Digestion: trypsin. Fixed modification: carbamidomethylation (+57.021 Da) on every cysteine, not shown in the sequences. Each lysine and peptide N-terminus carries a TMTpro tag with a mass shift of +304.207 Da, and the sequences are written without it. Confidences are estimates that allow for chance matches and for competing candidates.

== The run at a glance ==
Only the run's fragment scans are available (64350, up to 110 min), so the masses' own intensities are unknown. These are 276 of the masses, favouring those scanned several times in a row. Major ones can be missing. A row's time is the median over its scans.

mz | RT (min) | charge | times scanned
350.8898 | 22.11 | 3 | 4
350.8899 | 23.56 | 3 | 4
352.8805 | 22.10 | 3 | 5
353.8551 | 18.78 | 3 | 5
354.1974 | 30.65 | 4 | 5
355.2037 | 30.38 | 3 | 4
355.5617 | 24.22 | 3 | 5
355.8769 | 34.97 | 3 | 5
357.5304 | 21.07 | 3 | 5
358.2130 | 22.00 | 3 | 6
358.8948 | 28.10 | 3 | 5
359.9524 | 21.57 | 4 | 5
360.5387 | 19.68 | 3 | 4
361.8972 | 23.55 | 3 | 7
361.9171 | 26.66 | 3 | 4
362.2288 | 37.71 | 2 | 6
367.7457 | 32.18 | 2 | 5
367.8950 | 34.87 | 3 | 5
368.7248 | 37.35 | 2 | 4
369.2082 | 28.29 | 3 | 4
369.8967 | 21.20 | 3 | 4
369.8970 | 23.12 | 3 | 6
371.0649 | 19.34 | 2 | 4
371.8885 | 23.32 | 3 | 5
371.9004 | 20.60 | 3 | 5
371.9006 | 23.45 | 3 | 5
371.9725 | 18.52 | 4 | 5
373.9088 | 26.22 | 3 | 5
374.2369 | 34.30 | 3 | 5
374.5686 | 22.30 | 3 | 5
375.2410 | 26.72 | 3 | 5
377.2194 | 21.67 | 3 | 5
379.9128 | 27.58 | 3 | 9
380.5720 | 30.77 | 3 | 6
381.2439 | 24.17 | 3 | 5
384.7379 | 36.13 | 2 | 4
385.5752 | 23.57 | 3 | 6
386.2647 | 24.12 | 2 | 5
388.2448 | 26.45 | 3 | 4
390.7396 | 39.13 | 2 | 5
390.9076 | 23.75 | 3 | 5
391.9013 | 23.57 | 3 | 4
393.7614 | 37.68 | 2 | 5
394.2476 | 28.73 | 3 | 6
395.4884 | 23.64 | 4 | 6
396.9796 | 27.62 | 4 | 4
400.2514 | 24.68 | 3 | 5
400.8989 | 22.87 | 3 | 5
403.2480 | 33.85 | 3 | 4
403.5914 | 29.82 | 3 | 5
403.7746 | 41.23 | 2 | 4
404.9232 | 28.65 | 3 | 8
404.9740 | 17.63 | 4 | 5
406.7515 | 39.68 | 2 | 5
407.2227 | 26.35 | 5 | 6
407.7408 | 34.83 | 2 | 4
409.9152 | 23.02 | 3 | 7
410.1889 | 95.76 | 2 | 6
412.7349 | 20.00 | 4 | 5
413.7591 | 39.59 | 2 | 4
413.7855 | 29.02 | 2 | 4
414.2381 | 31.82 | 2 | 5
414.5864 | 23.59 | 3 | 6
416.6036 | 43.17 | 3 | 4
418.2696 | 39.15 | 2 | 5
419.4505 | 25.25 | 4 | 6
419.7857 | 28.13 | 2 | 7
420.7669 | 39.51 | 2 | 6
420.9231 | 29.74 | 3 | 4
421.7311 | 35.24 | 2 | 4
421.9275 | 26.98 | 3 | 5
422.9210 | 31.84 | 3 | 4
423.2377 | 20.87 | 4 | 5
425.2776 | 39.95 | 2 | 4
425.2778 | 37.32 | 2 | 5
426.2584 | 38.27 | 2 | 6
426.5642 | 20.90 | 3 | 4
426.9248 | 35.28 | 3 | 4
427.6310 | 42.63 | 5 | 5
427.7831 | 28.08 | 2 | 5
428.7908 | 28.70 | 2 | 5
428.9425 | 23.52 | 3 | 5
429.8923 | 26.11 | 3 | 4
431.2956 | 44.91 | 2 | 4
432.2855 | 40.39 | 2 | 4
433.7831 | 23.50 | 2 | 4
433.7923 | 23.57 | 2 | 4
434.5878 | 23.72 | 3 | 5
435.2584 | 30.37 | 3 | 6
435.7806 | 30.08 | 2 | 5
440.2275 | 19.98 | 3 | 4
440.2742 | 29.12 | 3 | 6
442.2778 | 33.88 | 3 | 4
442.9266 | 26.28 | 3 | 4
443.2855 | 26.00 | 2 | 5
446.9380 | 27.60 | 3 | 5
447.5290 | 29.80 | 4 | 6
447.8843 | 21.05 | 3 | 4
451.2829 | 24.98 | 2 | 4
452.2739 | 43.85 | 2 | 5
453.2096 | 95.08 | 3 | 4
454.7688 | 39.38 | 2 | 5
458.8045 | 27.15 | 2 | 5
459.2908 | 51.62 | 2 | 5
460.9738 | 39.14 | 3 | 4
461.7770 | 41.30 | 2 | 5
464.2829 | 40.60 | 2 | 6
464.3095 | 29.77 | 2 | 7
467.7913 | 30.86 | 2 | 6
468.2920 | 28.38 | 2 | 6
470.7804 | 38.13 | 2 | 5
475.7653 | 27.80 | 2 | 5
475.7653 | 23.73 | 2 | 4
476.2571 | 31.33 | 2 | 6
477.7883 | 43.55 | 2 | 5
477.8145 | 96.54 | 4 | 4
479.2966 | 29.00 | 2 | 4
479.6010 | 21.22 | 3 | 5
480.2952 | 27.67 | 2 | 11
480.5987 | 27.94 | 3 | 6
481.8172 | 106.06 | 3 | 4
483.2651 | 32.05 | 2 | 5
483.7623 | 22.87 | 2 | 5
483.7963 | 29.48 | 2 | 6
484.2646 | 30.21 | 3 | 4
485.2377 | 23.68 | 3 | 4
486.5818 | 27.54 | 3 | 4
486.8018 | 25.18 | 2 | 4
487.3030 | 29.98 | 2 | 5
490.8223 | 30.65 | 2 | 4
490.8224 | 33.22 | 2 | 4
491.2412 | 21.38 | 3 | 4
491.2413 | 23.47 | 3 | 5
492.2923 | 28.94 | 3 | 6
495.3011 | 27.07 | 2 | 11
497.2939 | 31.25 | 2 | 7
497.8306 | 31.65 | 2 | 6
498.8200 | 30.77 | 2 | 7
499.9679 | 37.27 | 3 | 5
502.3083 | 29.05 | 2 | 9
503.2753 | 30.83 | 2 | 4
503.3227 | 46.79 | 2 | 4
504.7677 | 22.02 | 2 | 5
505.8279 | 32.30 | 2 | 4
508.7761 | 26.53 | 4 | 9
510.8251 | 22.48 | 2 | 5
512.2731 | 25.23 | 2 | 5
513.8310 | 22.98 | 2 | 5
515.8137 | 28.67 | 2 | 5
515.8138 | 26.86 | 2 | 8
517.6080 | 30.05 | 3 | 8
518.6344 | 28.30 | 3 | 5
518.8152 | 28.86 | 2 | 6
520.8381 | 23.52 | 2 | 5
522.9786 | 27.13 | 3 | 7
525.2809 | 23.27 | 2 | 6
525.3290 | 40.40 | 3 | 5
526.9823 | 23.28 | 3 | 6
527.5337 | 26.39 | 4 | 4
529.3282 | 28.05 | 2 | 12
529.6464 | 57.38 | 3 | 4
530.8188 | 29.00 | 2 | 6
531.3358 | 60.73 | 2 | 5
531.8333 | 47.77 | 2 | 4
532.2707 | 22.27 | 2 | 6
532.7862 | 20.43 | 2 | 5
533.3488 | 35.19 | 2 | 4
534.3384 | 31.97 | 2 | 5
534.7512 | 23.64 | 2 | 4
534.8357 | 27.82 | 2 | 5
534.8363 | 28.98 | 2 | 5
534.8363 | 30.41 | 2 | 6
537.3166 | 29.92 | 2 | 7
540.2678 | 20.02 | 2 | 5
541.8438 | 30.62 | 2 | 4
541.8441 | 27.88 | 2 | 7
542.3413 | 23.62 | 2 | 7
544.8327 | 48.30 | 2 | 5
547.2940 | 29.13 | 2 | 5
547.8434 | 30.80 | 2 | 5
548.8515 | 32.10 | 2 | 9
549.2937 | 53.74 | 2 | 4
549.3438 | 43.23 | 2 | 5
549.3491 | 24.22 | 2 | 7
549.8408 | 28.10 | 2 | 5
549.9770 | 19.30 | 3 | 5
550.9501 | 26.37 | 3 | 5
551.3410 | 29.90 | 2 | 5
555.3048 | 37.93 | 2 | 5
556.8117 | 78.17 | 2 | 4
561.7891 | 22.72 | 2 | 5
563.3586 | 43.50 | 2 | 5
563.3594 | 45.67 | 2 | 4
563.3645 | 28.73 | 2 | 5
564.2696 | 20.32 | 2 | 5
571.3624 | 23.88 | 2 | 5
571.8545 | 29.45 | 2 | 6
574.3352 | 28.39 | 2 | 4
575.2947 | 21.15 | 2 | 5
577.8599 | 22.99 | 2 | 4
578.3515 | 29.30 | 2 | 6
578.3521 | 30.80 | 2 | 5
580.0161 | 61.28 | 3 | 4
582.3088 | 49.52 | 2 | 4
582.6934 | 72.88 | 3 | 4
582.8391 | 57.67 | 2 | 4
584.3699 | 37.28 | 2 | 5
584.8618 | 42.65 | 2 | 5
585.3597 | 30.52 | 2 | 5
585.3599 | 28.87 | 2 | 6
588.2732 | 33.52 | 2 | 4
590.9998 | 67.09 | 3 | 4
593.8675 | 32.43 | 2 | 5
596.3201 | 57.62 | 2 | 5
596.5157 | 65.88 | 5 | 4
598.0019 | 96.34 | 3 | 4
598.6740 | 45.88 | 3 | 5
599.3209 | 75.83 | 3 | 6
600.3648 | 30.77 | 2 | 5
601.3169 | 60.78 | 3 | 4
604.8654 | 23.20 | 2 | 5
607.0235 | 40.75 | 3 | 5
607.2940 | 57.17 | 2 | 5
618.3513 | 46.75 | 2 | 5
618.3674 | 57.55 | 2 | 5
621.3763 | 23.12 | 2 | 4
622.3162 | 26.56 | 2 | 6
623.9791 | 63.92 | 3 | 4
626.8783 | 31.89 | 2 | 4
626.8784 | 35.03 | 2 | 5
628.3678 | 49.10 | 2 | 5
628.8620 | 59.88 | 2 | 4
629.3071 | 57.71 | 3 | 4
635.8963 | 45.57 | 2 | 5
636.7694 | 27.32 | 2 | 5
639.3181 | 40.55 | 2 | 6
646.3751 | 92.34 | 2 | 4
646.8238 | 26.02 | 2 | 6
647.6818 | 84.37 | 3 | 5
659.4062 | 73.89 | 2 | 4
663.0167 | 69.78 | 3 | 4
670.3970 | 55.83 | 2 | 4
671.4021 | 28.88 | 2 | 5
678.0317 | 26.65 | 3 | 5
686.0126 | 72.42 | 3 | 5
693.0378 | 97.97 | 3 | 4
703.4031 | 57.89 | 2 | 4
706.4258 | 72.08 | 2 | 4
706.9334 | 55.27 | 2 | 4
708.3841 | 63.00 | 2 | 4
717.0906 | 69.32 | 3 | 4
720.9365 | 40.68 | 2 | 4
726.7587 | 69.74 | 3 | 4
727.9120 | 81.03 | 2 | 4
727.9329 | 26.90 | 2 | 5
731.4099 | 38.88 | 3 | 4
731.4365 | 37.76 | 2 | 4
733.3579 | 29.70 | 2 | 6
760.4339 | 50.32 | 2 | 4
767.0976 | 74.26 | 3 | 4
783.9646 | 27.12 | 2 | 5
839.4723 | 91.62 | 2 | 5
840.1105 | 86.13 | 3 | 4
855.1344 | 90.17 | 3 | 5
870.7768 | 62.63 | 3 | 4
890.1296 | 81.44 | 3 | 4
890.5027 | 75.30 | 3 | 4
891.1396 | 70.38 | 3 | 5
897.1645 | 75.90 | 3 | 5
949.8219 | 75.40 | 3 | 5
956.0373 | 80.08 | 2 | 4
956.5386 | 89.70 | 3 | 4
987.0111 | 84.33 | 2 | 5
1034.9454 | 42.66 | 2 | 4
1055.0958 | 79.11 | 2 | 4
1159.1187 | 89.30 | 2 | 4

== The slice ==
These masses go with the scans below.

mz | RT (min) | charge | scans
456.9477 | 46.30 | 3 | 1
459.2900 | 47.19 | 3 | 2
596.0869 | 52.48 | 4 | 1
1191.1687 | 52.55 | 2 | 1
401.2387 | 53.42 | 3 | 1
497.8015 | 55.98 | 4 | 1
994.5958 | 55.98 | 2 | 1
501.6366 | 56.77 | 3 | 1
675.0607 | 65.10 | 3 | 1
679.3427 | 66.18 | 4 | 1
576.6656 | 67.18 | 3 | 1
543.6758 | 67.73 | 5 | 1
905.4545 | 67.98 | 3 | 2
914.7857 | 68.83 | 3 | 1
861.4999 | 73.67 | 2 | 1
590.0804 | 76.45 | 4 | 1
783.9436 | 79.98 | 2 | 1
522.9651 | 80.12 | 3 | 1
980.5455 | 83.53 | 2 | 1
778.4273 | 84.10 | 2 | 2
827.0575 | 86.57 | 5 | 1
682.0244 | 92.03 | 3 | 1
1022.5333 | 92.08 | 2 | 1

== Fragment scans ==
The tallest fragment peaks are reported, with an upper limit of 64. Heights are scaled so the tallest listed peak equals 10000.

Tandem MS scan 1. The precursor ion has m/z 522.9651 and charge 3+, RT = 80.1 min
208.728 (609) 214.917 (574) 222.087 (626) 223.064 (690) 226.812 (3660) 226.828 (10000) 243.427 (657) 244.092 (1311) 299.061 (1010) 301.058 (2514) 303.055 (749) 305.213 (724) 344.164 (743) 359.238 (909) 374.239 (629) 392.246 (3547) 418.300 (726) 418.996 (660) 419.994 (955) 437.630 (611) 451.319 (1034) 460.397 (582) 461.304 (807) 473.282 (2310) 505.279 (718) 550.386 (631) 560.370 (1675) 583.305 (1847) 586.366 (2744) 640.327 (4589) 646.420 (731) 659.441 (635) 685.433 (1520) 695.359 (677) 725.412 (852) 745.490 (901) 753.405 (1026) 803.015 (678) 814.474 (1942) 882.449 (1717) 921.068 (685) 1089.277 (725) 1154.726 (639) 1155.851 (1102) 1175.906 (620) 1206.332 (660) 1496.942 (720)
Matches:
1. YDGIEVLNLAR (confidence 0.99)
Peak identities:
640.327	b3
586.366	y5
473.282	y4
814.474	y7
583.305	b2
882.449	b5
685.433	y6
753.405	b4
359.238	y3
725.412	a4
305.213	cleaved tag

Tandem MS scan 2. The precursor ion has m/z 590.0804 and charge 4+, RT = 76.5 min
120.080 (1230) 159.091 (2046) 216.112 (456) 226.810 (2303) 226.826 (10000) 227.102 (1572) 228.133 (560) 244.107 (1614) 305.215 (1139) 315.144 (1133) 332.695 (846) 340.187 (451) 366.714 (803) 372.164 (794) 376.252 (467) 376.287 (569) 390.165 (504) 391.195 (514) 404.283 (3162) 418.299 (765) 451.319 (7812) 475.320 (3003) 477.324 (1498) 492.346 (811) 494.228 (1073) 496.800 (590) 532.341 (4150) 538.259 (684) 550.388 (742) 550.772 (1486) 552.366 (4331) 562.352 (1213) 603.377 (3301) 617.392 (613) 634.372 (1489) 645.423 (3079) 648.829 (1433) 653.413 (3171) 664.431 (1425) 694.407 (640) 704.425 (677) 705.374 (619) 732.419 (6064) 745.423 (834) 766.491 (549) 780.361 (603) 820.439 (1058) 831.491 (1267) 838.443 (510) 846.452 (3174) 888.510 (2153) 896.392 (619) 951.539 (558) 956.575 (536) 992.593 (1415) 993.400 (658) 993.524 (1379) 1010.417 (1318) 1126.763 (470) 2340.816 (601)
Matches:
1. VAQEVGWQYPEITTK (confidence 0.99)
Peak identities:
451.319	y1
732.419	b4
552.366	y2
603.377	b3
653.413	y3
404.283	b1
475.320	b2
888.510	b6
159.091	W immonium
244.107	internal GW
227.102	internal PE
992.593	y6
831.491	b5
305.215	cleaved tag
315.144	internal WQ
372.164	internal GWQ
704.425	a4
496.800	y6++
376.287	a1
766.491	y4
390.165	internal YPE
216.112	internal GW-CO
340.187	internal PEI
Likely interfering peptide: EISPDFINVK (3+), giving y2 550.388, b3 634.372, y3 664.431, b5 846.452, b6 993.524

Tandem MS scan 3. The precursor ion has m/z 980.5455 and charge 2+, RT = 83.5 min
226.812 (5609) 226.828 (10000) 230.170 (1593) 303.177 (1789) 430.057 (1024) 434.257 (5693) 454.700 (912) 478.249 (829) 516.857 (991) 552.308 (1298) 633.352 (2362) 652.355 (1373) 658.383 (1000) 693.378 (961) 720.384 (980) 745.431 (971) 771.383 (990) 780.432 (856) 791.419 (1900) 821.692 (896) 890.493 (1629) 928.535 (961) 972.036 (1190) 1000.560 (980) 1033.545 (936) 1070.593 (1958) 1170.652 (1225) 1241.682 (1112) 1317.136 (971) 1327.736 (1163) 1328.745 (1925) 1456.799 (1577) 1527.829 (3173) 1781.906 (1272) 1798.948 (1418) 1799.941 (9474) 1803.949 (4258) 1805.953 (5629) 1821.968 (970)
Matches:
1. EAQSAVAAAQALLEQR (confidence 0.99)
Peak identities:
434.257	b1
633.352	b3
1070.593	y10
791.419	b5
303.177	y2
890.493	b6
972.036	precursor-NH3++
1327.736	y13
658.383	y5
720.384	b4
928.535	y8

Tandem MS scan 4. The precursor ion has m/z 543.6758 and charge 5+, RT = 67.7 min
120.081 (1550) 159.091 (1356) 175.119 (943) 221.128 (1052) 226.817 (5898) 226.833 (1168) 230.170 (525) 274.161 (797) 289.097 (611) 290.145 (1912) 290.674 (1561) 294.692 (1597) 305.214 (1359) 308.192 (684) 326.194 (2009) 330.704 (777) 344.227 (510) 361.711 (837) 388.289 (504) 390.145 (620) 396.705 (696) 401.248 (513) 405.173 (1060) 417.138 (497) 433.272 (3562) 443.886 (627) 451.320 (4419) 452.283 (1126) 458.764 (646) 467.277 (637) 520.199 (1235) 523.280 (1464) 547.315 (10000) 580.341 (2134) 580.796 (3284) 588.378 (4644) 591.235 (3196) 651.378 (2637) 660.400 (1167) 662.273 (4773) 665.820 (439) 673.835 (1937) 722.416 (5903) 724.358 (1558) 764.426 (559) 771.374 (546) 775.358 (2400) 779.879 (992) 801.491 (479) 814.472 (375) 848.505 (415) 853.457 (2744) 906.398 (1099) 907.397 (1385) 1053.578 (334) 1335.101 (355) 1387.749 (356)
Matches:
1. QNLATFCQTWDDENVHK (confidence 0.99)
Peak identities:
547.315	b2
588.378	y2
451.320	y1
433.272	b1
580.796	y7++
673.835	y8++
294.692	y2++
724.358	y9++
120.081	F immonium
523.280	y6++
305.214	cleaved tag
159.091	W immonium
660.400	b3
779.879	y10-NH3++
390.145	internal CQT
289.097	internal CQ
401.248	y4++
344.227	y3++
417.138	internal WDD
801.491	y4
814.472	b5-H2O
Likely interfering peptide: FQAAMLAADDDR (3+), giving y1 175.119, y2 290.145, y3 405.173, y4 520.199, b2 580.341, y5 591.235, b3 651.378, y6 662.273, b4 722.416, y7 775.358, b5 853.457, y8 906.398

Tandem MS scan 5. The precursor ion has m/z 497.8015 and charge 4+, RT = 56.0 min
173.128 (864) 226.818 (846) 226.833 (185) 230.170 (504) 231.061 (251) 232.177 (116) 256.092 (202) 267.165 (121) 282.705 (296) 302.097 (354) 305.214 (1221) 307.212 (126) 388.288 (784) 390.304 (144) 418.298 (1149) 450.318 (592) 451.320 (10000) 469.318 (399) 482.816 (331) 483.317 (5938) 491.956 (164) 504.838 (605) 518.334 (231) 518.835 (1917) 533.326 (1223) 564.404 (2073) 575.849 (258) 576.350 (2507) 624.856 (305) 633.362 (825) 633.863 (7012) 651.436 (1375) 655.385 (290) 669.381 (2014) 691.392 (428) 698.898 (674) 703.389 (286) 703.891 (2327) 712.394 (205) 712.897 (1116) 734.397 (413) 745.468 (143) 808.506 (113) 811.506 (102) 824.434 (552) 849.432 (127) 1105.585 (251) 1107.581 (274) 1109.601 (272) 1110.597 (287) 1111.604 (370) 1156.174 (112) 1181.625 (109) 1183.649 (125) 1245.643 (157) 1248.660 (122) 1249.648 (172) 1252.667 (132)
Matches:
1. LDKADDASLK (confidence 0.99)
Peak identities:
451.320	y1
633.863	b6++
483.317	b3++
576.350	b5++
703.891	b8-H2O++
564.404	y2
669.381	b7++
518.835	b4++
651.436	y3
533.326	b2
305.214	cleaved tag
418.298	b1
712.897	b8++
734.397	internal DKAD
302.097	internal ADD
624.856	b6-H2O++
282.705	y2++
231.061	internal DD
390.304	a1

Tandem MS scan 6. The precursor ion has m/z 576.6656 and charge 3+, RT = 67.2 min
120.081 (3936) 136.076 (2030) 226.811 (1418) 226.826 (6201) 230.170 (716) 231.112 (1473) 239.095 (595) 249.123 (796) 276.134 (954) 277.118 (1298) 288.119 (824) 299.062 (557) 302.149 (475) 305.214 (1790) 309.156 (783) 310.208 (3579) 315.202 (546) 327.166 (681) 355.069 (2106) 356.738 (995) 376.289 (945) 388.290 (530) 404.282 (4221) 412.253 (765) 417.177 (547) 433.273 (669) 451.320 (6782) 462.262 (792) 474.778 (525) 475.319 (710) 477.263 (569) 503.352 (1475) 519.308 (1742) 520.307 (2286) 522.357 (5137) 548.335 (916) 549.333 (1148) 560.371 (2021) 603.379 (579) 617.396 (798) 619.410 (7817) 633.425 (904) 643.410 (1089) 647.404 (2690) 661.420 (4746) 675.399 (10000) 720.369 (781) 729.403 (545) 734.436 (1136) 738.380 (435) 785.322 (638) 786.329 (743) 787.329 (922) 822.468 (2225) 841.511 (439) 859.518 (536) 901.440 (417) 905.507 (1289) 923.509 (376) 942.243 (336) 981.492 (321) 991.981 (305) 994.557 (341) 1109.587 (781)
Matches:
1. VDGVFTADPAK (confidence 0.99)
Peak identities:
675.399	b4
619.410	y3
451.320	y1
522.357	y2
404.282	b1
120.081	F immonium
310.208	y3++
647.404	a4
822.468	b5
305.214	cleaved tag
519.308	b2
231.112	internal FT-H2O
905.507	b6-H2O
734.436	y4
376.289	a1
548.335	a3
288.119	internal TAD
249.123	internal FT
1109.587	b8
923.509	b6
994.557	b7

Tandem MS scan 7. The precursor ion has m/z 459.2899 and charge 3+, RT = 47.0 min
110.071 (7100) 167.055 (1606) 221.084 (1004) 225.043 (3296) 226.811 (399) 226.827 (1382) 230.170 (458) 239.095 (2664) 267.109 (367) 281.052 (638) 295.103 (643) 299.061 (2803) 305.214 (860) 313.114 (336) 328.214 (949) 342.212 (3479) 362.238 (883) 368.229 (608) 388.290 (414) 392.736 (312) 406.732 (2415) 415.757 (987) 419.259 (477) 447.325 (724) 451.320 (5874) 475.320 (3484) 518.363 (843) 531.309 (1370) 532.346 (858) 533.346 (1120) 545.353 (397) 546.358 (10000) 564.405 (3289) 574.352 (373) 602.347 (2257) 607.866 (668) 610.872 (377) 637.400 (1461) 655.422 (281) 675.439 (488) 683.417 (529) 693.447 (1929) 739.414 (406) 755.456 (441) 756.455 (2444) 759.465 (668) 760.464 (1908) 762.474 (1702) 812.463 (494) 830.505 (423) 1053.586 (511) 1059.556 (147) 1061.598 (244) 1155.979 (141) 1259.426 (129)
Matches:
1. GLAHEIK (confidence 0.80)
2. GIAHELK (confidence 0.15)
Peak identities, assuming the first:
546.358	b3
110.071	H immonium
451.320	y1
475.320	b2
342.212	b4++
564.405	y2
406.732	b5++
693.447	y3
415.757	y4++
362.238	b1
305.214	cleaved tag
518.363	a3
447.325	a2
683.417	b4
812.463	b5
675.439	y3-H2O
830.505	y4
267.109	internal HE
655.422	a4

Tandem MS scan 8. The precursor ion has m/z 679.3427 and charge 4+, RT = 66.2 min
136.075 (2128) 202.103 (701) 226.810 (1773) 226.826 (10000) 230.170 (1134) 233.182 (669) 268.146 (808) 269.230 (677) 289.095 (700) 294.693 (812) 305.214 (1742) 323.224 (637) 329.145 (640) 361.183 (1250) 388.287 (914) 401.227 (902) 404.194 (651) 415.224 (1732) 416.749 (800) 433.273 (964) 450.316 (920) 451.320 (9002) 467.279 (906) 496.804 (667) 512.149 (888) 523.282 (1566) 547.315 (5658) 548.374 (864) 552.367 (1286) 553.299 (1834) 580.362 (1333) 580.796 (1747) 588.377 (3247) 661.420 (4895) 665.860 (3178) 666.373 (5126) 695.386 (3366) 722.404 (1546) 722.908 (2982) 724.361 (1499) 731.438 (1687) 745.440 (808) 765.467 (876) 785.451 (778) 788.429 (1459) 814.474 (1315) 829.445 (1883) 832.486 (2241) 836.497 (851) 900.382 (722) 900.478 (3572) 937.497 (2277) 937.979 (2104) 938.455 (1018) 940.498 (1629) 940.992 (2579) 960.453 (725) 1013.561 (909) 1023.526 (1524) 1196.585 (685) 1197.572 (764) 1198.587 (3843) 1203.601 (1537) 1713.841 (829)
Same neutral mass as scan 4, in a different charge state, but 2 min earlier. The peaks in common include that scan's b1, b2, y1, y2, y2++, y6++, y7++ and y9++.
Matches:
1. QNLATFCQTWDDENVHK (confidence 0.99)
Peak identities:
451.320	y1
547.315	b2
588.377	y2
832.486	b5
580.796	y7++
305.214	cleaved tag
731.438	b4
523.282	y6++
724.361	y9++
814.474	b5-H2O
433.273	b1
294.693	y2++

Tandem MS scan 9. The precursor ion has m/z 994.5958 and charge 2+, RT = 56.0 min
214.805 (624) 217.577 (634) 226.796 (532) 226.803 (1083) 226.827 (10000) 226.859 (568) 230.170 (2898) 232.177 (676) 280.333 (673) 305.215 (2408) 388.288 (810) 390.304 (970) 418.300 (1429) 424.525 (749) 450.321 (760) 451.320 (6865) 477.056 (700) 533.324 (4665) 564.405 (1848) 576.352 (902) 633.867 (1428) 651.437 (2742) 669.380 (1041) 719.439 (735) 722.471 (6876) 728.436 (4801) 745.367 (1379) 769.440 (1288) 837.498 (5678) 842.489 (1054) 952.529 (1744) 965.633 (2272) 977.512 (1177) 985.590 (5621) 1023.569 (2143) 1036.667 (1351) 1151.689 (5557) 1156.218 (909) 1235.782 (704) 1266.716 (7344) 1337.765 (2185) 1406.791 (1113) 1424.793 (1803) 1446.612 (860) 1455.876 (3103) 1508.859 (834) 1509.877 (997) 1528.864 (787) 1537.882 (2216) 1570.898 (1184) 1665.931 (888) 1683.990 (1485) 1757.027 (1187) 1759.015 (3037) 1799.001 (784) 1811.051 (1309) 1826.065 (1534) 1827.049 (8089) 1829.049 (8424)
Same neutral mass as scan 5, at another charge and at about the same time. Recurring here: scan 5's b1, b2, b5++, b6++, b7++, y1, y2 and y3.
Matches:
1. LDKADDASLK (confidence 0.99)
Peak identities:
1266.716	b6
722.471	y4
451.320	y1
837.498	y5
985.590	precursor-H2O++
1151.689	b5
728.436	y8++
533.324	b2
1455.876	y8
651.437	y3
305.215	cleaved tag
965.633	b3
1537.882	b9
1337.765	b7
1023.569	y7
564.405	y2
1424.793	b8
952.529	y6
418.300	b1
633.867	b6++
1036.667	b4
769.440	b9++
1570.898	y9
1406.791	b8-H2O
669.380	b7++
1509.877	a9
390.304	a1
576.352	b5++
719.439	y8-H2O++

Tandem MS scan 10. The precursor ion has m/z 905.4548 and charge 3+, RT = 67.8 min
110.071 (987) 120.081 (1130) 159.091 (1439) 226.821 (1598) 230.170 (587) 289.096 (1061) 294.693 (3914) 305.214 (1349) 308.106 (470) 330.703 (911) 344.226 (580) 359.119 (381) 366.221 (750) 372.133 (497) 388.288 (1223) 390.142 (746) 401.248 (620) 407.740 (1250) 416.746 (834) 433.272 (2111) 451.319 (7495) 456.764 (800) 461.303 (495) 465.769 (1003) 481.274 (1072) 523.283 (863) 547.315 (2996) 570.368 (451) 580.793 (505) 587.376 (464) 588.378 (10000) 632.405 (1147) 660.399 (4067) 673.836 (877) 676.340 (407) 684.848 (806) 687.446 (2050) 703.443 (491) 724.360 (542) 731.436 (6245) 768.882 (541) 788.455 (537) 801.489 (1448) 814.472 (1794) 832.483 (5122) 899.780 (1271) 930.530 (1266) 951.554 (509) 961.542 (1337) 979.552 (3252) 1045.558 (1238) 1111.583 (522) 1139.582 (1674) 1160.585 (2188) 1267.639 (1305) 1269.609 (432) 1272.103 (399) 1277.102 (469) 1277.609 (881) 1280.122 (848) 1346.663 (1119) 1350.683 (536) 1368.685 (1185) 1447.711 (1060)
Same neutral mass as scan 4, at another charge and at about the same time. Recurring here: scan 4's y2++, y3++, y4, y4++, y6++, y7++, y8++ and y9++.
Matches:
1. QNLATFCQTWDDENVHK (confidence 0.99)
Peak identities:
588.378	y2
451.319	y1
731.436	b4
832.483	b5
660.399	b3
294.693	y2++
979.552	b6
547.315	b2
1160.585	y7
433.272	b1
687.446	y3
814.472	b5-H2O
1139.582	b7
801.489	y4
159.091	W immonium
305.214	cleaved tag
961.542	b6-H2O
1267.639	b8
899.780	precursor-NH3+++
930.530	y5
1045.558	y6
1368.685	b9
632.405	a3
120.081	F immonium
1346.663	y8
289.096	internal CQ
1447.711	y9
465.769	y5++
110.071	H immonium
673.836	y8++
523.283	y6++
456.764	y5-H2O++
390.142	internal CQT
401.248	y4++
344.226	y3++
724.360	y9++
1350.683	b9-H2O
1111.583	a7
951.554	a6
580.793	y7++
372.133	internal CQT-H2O
703.443	a4
308.106	internal FC
570.368	y2-H2O
359.119	internal DEN

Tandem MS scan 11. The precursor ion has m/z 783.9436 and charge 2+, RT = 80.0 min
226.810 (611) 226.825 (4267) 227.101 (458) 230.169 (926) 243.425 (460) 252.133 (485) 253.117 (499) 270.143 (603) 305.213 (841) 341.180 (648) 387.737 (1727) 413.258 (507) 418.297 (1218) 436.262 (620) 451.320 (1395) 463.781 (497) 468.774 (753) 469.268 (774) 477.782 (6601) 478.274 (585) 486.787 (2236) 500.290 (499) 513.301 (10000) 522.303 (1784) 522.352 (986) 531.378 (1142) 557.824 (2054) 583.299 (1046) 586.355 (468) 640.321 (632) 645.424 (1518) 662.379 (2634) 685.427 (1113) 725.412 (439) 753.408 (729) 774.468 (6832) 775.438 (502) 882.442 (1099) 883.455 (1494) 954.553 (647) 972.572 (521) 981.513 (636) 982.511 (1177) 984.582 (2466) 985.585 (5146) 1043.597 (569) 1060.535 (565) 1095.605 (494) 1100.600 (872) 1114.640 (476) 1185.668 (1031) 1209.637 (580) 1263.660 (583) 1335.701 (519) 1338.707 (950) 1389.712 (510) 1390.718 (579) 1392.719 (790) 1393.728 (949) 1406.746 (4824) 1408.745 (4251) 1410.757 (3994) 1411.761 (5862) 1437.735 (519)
The same neutral mass as scan 1, in a different charge state and at about the same time. Recurring here: that scan's b2, b3, b4, b5, y5 and y6.
Matches:
1. YDGIEVLNLAR (confidence 0.90)
Peak identities:
984.582	y9
685.427	y6
882.442	b5
583.299	b2
305.213	cleaved tag
753.408	b4
981.513	b6
640.321	b3
775.438	precursor-NH3++
586.355	y5
725.412	a4

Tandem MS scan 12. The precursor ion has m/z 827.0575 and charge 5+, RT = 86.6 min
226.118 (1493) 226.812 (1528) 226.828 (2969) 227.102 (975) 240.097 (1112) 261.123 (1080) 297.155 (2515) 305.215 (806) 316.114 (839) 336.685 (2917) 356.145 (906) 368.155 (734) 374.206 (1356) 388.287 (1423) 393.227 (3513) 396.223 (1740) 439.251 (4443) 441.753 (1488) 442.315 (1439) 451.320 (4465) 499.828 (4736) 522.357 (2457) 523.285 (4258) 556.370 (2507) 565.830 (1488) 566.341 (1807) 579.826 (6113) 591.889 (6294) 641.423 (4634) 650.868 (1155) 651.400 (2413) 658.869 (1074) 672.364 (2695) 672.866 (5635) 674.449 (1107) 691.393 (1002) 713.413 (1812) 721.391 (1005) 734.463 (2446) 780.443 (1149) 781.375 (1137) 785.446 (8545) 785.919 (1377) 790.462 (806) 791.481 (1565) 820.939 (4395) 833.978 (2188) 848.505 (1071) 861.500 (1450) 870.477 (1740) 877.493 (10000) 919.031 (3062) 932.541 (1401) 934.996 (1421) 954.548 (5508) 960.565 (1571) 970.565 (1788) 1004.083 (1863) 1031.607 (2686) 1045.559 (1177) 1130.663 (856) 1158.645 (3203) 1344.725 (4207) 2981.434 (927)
Matches:
1. THEIPYIWPQAVEQQVAGLKEEVPEEAK (confidence 0.99)
Peak identities:
877.493	y5
785.446	b4
579.826	b7++
672.866	b8++
954.548	y12++
451.320	y1
439.251	y5++
820.939	b11++
523.285	b6++
1344.725	b8
393.227	b4++
1158.645	b7
919.031	y11++
336.685	b3++
672.364	b3
297.155	internal PQA
522.357	y2
651.400	y3
833.978	y9++
1004.083	y13++
396.223	internal PQAV
870.477	b12++
226.118	internal PQ
441.753	b5++
934.996	b13++
374.206	internal IPY
1045.559	b6
780.443	y4
674.449	internal AGLK
261.123	internal PY
721.391	b9++
691.393	internal KEE
227.102	internal PE
356.145	internal PEE
305.215	cleaved tag
790.462	internal KEEV

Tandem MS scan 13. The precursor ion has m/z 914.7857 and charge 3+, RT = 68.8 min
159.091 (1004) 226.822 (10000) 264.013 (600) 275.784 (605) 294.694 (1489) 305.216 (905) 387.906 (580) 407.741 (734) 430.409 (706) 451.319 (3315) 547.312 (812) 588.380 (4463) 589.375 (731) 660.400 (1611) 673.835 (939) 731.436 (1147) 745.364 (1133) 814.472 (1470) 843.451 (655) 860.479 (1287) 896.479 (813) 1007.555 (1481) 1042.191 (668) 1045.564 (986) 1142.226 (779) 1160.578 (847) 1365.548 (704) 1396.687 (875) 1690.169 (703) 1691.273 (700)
Compared with scan 4, the neutral mass is about 27.99 Da heavier. Recurring here: that scan's b2, b3, y1, y2, y2++ and y8++.
Matches:
1. QNLAT(+27.99)FCQTWDDENVHK (confidence 0.90)
Peak identities:
588.380	y2
451.319	y1
660.400	b3
294.694	y2++
1007.555	b6
860.479	b5
731.436	b4
159.091	W immonium
1045.564	y6
673.835	y8++
305.216	cleaved tag
1396.687	b9
1160.578	y7
547.312	b2
843.451	b5-NH3

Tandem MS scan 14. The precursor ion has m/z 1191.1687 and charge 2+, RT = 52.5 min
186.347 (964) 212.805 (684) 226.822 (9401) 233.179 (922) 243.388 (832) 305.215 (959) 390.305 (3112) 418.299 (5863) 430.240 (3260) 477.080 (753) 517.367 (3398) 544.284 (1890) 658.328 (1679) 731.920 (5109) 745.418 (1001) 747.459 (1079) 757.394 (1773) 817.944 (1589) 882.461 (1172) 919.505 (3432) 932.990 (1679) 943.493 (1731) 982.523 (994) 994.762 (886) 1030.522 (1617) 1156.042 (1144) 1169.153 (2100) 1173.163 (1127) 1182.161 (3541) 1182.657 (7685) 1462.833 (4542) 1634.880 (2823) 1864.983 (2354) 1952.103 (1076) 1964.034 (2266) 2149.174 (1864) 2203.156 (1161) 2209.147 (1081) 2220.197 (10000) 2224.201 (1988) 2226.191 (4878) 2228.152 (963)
Matches:
1. IVTEGDKSSVVNNPTGR (confidence 0.99)
Peak identities:
1182.657	precursor-NH3++
418.299	b1
731.920	y11++
1462.833	y11
1182.161	precursor-H2O++
919.505	b6
517.367	b2
430.240	y4
390.305	a1
1634.880	y13
1864.983	y15
1964.034	y16
544.284	y5
757.394	y7
943.493	y9
658.328	y6
932.990	y15++
1030.522	y10
817.944	y13++
882.461	y14++
747.459	b4
1952.103	b13
982.523	y16++
305.215	cleaved tag

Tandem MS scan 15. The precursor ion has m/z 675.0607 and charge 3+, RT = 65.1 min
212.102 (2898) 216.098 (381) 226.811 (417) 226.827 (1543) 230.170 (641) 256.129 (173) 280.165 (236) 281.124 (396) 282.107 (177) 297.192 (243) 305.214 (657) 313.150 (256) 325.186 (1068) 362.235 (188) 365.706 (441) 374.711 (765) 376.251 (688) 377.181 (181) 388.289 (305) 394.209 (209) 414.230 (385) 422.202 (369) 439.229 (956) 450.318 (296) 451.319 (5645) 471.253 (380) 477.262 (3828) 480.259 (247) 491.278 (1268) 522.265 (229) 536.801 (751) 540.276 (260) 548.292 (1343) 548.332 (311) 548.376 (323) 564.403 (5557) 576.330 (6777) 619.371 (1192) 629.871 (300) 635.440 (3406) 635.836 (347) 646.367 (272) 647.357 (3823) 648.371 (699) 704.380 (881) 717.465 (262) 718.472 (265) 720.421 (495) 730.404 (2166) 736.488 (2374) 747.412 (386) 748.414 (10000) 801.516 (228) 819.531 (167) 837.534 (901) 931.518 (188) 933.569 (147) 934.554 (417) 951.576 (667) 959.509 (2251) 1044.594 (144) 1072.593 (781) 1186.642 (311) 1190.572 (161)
Matches:
1. ADGVTPNLNTTALK (confidence 0.99)
Peak identities:
748.414	b5
451.319	y1
564.403	y2
635.440	y3
212.102	internal PN
736.488	y4
959.509	b7
730.404	b5-H2O
491.278	b2
325.186	internal PNL
439.229	internal PNLN
837.534	y5
1072.593	b8
376.251	b1
951.576	y6
305.214	cleaved tag
720.421	a5
934.554	y6-NH3
216.098	internal NT
1186.642	b9
629.871	y9-NH3++
718.472	y4-H2O
540.276	internal PNLNT
313.150	internal TPN
931.518	a7
819.531	y5-H2O
933.569	y6-H2O
1044.594	a8

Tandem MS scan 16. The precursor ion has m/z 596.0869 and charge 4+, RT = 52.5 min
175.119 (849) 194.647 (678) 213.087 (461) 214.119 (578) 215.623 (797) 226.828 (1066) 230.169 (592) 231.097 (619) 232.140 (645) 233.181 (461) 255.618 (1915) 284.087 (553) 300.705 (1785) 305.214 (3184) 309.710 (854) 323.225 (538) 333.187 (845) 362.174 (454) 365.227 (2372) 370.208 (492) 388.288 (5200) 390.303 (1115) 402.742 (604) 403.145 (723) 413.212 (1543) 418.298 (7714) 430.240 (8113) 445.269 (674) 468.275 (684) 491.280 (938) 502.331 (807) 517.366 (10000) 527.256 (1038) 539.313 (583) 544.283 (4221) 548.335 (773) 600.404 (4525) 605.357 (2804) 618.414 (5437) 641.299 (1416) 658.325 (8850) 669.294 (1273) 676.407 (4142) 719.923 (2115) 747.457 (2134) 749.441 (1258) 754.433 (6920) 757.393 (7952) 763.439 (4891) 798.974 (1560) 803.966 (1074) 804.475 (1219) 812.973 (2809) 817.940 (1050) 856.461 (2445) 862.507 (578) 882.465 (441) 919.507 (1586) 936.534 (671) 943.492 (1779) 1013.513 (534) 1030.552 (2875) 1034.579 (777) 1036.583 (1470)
Same neutral mass as scan 14, in a different charge state and at about the same time. The peaks in common include scan 14's b6, y4, y5, y6, y7, y9, y13++ and y14++.
Matches:
1. IVTEGDKSSVVNNPTGR (confidence 0.99)
Peak identities:
517.366	b2
658.325	y6
430.240	y4
757.393	y7
418.298	b1
754.433	b9-H2O++
618.414	b3
763.439	b9++
600.404	b3-H2O
544.283	y5
676.407	b7++
305.214	cleaved tag
812.973	b10++
605.357	internal GDK
856.461	y8
747.457	b4
719.923	b8++
943.492	y9
919.507	b6
413.212	y4-NH3
641.299	y6-NH3
804.475	b5
390.303	a1
803.966	b10-H2O++
817.940	y13++
527.256	y5-NH3
175.119	y1
333.187	y3
215.623	y4++
548.335	internal DK
403.145	internal TEGD
232.140	y2
231.097	internal TE
862.507	b11++
214.119	internal VN
213.087	internal TE-H2O
882.465	y14++

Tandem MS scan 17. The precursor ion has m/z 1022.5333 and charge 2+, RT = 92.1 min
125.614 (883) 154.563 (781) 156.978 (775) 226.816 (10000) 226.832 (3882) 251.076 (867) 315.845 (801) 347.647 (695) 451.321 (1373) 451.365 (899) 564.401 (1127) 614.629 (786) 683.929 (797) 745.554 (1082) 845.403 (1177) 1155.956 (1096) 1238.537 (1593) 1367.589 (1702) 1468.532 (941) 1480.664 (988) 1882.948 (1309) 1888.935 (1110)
Matches:
1. FYDDMFDELLK (confidence 0.99)
Peak identities:
1367.589	b8
1238.537	b7
451.321	y1
845.403	b4
564.401	y2
1480.664	b9

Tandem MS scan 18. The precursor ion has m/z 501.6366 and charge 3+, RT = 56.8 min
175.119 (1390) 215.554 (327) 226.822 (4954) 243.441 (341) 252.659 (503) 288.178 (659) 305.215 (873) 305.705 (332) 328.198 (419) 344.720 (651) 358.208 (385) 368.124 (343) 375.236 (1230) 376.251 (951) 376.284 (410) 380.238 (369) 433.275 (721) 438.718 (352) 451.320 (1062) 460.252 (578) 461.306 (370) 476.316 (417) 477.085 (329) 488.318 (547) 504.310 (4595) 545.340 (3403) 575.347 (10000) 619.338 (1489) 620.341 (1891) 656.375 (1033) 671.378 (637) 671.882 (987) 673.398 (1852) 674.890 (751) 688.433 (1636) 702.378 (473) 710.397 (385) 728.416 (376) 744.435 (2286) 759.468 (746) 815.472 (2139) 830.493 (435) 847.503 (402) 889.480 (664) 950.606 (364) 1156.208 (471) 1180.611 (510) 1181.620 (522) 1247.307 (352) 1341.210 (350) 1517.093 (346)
Matches:
1. AQALAAQGITVR (confidence 0.99)
Peak identities:
575.347	b3
504.310	b2
545.340	y5
744.435	y7
815.472	y8
673.398	y6
688.433	b4
175.119	y1
375.236	y3
656.375	y6-NH3
376.251	b1
305.215	cleaved tag
759.468	b5
488.318	y4
328.198	y6-H2O++
476.316	a2
358.208	y3-NH3

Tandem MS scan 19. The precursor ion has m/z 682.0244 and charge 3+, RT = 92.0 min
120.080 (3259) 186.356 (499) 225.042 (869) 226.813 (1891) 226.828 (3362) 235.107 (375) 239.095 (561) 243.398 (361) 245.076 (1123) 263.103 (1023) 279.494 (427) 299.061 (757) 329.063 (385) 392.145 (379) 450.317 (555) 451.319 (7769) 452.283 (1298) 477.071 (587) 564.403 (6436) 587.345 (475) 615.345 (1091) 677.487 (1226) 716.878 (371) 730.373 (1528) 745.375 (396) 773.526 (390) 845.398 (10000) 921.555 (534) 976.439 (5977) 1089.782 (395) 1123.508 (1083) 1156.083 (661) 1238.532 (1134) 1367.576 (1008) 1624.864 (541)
Same neutral mass as scan 17, in a different charge state and at about the same time. The peaks in common include scan 17's b4, b7, b8, y1 and y2.
Matches:
1. FYDDMFDELLK (confidence 0.99)
Peak identities:
845.398	b4
451.319	y1
564.403	y2
976.439	b5
120.080	F immonium
730.373	b3
452.283	b1
677.487	y3
1238.532	b7
245.076	internal DE
615.345	b2
1123.508	b6
263.103	internal FD
1367.576	b8
921.555	y5
587.345	a2
392.145	internal FDE
235.107	internal FD-CO

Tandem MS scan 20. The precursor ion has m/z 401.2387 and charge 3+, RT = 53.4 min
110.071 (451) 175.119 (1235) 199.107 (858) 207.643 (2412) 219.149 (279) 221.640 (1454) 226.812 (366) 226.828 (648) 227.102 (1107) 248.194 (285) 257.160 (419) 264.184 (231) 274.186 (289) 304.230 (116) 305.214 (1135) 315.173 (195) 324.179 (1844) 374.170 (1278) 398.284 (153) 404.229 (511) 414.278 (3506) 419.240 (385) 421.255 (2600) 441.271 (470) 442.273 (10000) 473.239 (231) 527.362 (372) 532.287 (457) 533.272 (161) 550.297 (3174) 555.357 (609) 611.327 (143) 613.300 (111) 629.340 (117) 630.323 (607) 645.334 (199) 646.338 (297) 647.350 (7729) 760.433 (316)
Matches:
1. HIPEFVR (confidence 0.99)
Peak identities:
442.273	b1
647.350	y5
414.278	a1
550.297	y4
421.255	y3
324.179	y5++
221.640	b1++
374.170	internal PEF
175.119	y1
305.214	cleaved tag
227.102	internal PE
199.107	internal PE-CO
555.357	b2
630.323	y5-NH3
404.229	y3-NH3
532.287	y4-H2O
110.071	H immonium
257.160	y2-NH3
527.362	a2
760.433	y6
274.186	y2
473.239	internal PEFV
315.173	y5-H2O++
533.272	y4-NH3
629.340	y5-H2O

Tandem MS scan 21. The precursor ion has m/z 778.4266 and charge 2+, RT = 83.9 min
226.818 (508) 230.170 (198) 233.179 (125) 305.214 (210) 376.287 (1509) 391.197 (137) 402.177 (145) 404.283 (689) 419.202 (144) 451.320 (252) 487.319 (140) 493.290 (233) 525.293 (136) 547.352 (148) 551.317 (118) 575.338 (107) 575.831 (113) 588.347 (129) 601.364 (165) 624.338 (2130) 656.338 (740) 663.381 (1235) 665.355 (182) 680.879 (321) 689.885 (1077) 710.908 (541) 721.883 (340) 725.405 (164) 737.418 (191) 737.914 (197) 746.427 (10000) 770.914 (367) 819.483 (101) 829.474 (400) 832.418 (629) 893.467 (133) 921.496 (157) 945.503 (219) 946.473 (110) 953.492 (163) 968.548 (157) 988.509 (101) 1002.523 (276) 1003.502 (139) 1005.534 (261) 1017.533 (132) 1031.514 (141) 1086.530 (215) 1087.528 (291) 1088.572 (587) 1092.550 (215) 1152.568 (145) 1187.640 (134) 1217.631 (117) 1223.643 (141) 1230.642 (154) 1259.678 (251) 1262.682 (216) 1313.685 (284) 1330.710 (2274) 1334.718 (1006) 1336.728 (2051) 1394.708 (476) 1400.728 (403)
Matches:
1. VM(+15.99)NLDRFDLL (confidence 0.99)
Peak identities:
746.427	precursor-CH4SO++
376.287	a1
663.381	y5
656.338	b8++
404.283	b1
1088.572	y9-CH4SO
829.474	b5-CH4SO
1005.534	y8
305.214	cleaved tag
665.355	b3
601.364	b3-CH4SO
1152.568	y9
487.319	b2-CH4SO
525.293	b6++
893.467	b5
551.317	b2
988.509	y8-NH3

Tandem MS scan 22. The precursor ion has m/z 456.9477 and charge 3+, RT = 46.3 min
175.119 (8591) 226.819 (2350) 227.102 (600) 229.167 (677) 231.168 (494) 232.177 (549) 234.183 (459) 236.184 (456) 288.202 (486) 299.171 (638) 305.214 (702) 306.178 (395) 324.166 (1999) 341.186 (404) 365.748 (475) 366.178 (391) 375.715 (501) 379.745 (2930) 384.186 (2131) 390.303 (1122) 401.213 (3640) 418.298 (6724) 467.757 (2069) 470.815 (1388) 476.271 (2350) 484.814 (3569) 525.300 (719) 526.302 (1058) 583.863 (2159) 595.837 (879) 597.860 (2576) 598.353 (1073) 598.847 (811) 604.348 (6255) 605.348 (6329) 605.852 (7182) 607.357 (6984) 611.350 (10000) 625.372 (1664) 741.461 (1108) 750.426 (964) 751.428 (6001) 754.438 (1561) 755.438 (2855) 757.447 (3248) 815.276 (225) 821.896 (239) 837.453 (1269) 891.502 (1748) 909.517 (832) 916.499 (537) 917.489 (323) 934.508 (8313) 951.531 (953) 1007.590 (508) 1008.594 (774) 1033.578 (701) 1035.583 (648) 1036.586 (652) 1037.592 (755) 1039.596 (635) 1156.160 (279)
Matches:
1. LPSRPLPER (confidence 0.95)
Peak identities:
611.350	y5
175.119	y1
934.508	y8-NH3
418.298	b1
401.213	y3
484.814	b6++
379.745	b4++
597.860	b8++
476.271	y8++
384.186	y3-NH3
467.757	y8-NH3++
837.453	y7-NH3
390.303	a1
741.461	b4-NH3
750.426	y6-NH3
951.531	y8
305.214	cleaved tag
227.102	internal PE
375.715	y6-NH3++
306.178	y5++

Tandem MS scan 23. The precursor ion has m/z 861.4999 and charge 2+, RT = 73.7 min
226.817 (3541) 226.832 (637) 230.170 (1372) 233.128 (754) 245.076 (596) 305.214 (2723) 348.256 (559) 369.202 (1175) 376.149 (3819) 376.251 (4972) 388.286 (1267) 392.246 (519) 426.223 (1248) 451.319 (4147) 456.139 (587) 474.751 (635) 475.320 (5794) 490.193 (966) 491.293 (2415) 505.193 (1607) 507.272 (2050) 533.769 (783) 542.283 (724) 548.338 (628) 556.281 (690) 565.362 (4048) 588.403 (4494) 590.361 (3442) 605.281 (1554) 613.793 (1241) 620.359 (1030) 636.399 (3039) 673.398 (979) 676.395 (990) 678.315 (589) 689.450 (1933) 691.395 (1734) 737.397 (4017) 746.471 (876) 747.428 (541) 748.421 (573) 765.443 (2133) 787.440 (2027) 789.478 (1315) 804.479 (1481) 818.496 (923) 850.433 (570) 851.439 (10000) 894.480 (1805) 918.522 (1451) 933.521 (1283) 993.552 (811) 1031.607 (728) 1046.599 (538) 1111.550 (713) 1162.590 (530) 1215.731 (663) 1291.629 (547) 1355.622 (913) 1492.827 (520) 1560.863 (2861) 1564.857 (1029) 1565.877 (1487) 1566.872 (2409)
Matches:
1. SDLALELD(-18.01)GAK (confidence 0.85)
Peak identities:
451.319	y1
305.214	cleaved tag
507.272	b2
691.395	b4
804.479	b5
918.522	y6
789.478	y5
933.521	b6
620.359	b3
676.395	y4
1031.607	y7
1215.731	y9
1046.599	b7
392.246	b1

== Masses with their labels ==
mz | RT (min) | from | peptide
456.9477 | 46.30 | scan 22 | LPSRPLPER
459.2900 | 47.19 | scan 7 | GLAHEIK (I or L uncertain)
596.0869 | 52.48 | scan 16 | IVTEGDKSSVVNNPTGR
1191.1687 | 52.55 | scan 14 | IVTEGDKSSVVNNPTGR
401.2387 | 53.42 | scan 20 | HIPEFVR
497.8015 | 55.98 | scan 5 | LDKADDASLK
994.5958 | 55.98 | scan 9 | LDKADDASLK
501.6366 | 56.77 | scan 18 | AQALAAQGITVR
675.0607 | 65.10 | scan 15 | ADGVTPNLNTTALK
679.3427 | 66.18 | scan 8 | QNLATFCQTWDDENVHK
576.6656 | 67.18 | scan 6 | VDGVFTADPAK
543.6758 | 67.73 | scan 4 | QNLATFCQTWDDENVHK
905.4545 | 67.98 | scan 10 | QNLATFCQTWDDENVHK
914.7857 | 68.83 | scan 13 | QNLAT(+27.99)FCQTWDDENVHK
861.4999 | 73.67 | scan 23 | SDLALELD(-18.01)GAK
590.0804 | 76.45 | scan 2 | VAQEVGWQYPEITTK
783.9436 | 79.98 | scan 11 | YDGIEVLNLAR
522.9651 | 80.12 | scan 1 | YDGIEVLNLAR
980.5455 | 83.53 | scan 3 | EAQSAVAAAQALLEQR
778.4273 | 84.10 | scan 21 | VM(+15.99)NLDRFDLL
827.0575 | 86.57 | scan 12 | THEIPYIWPQAVEQQVAGLKEEVPEEAK
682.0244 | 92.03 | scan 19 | FYDDMFDELLK
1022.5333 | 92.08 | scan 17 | FYDDMFDELLK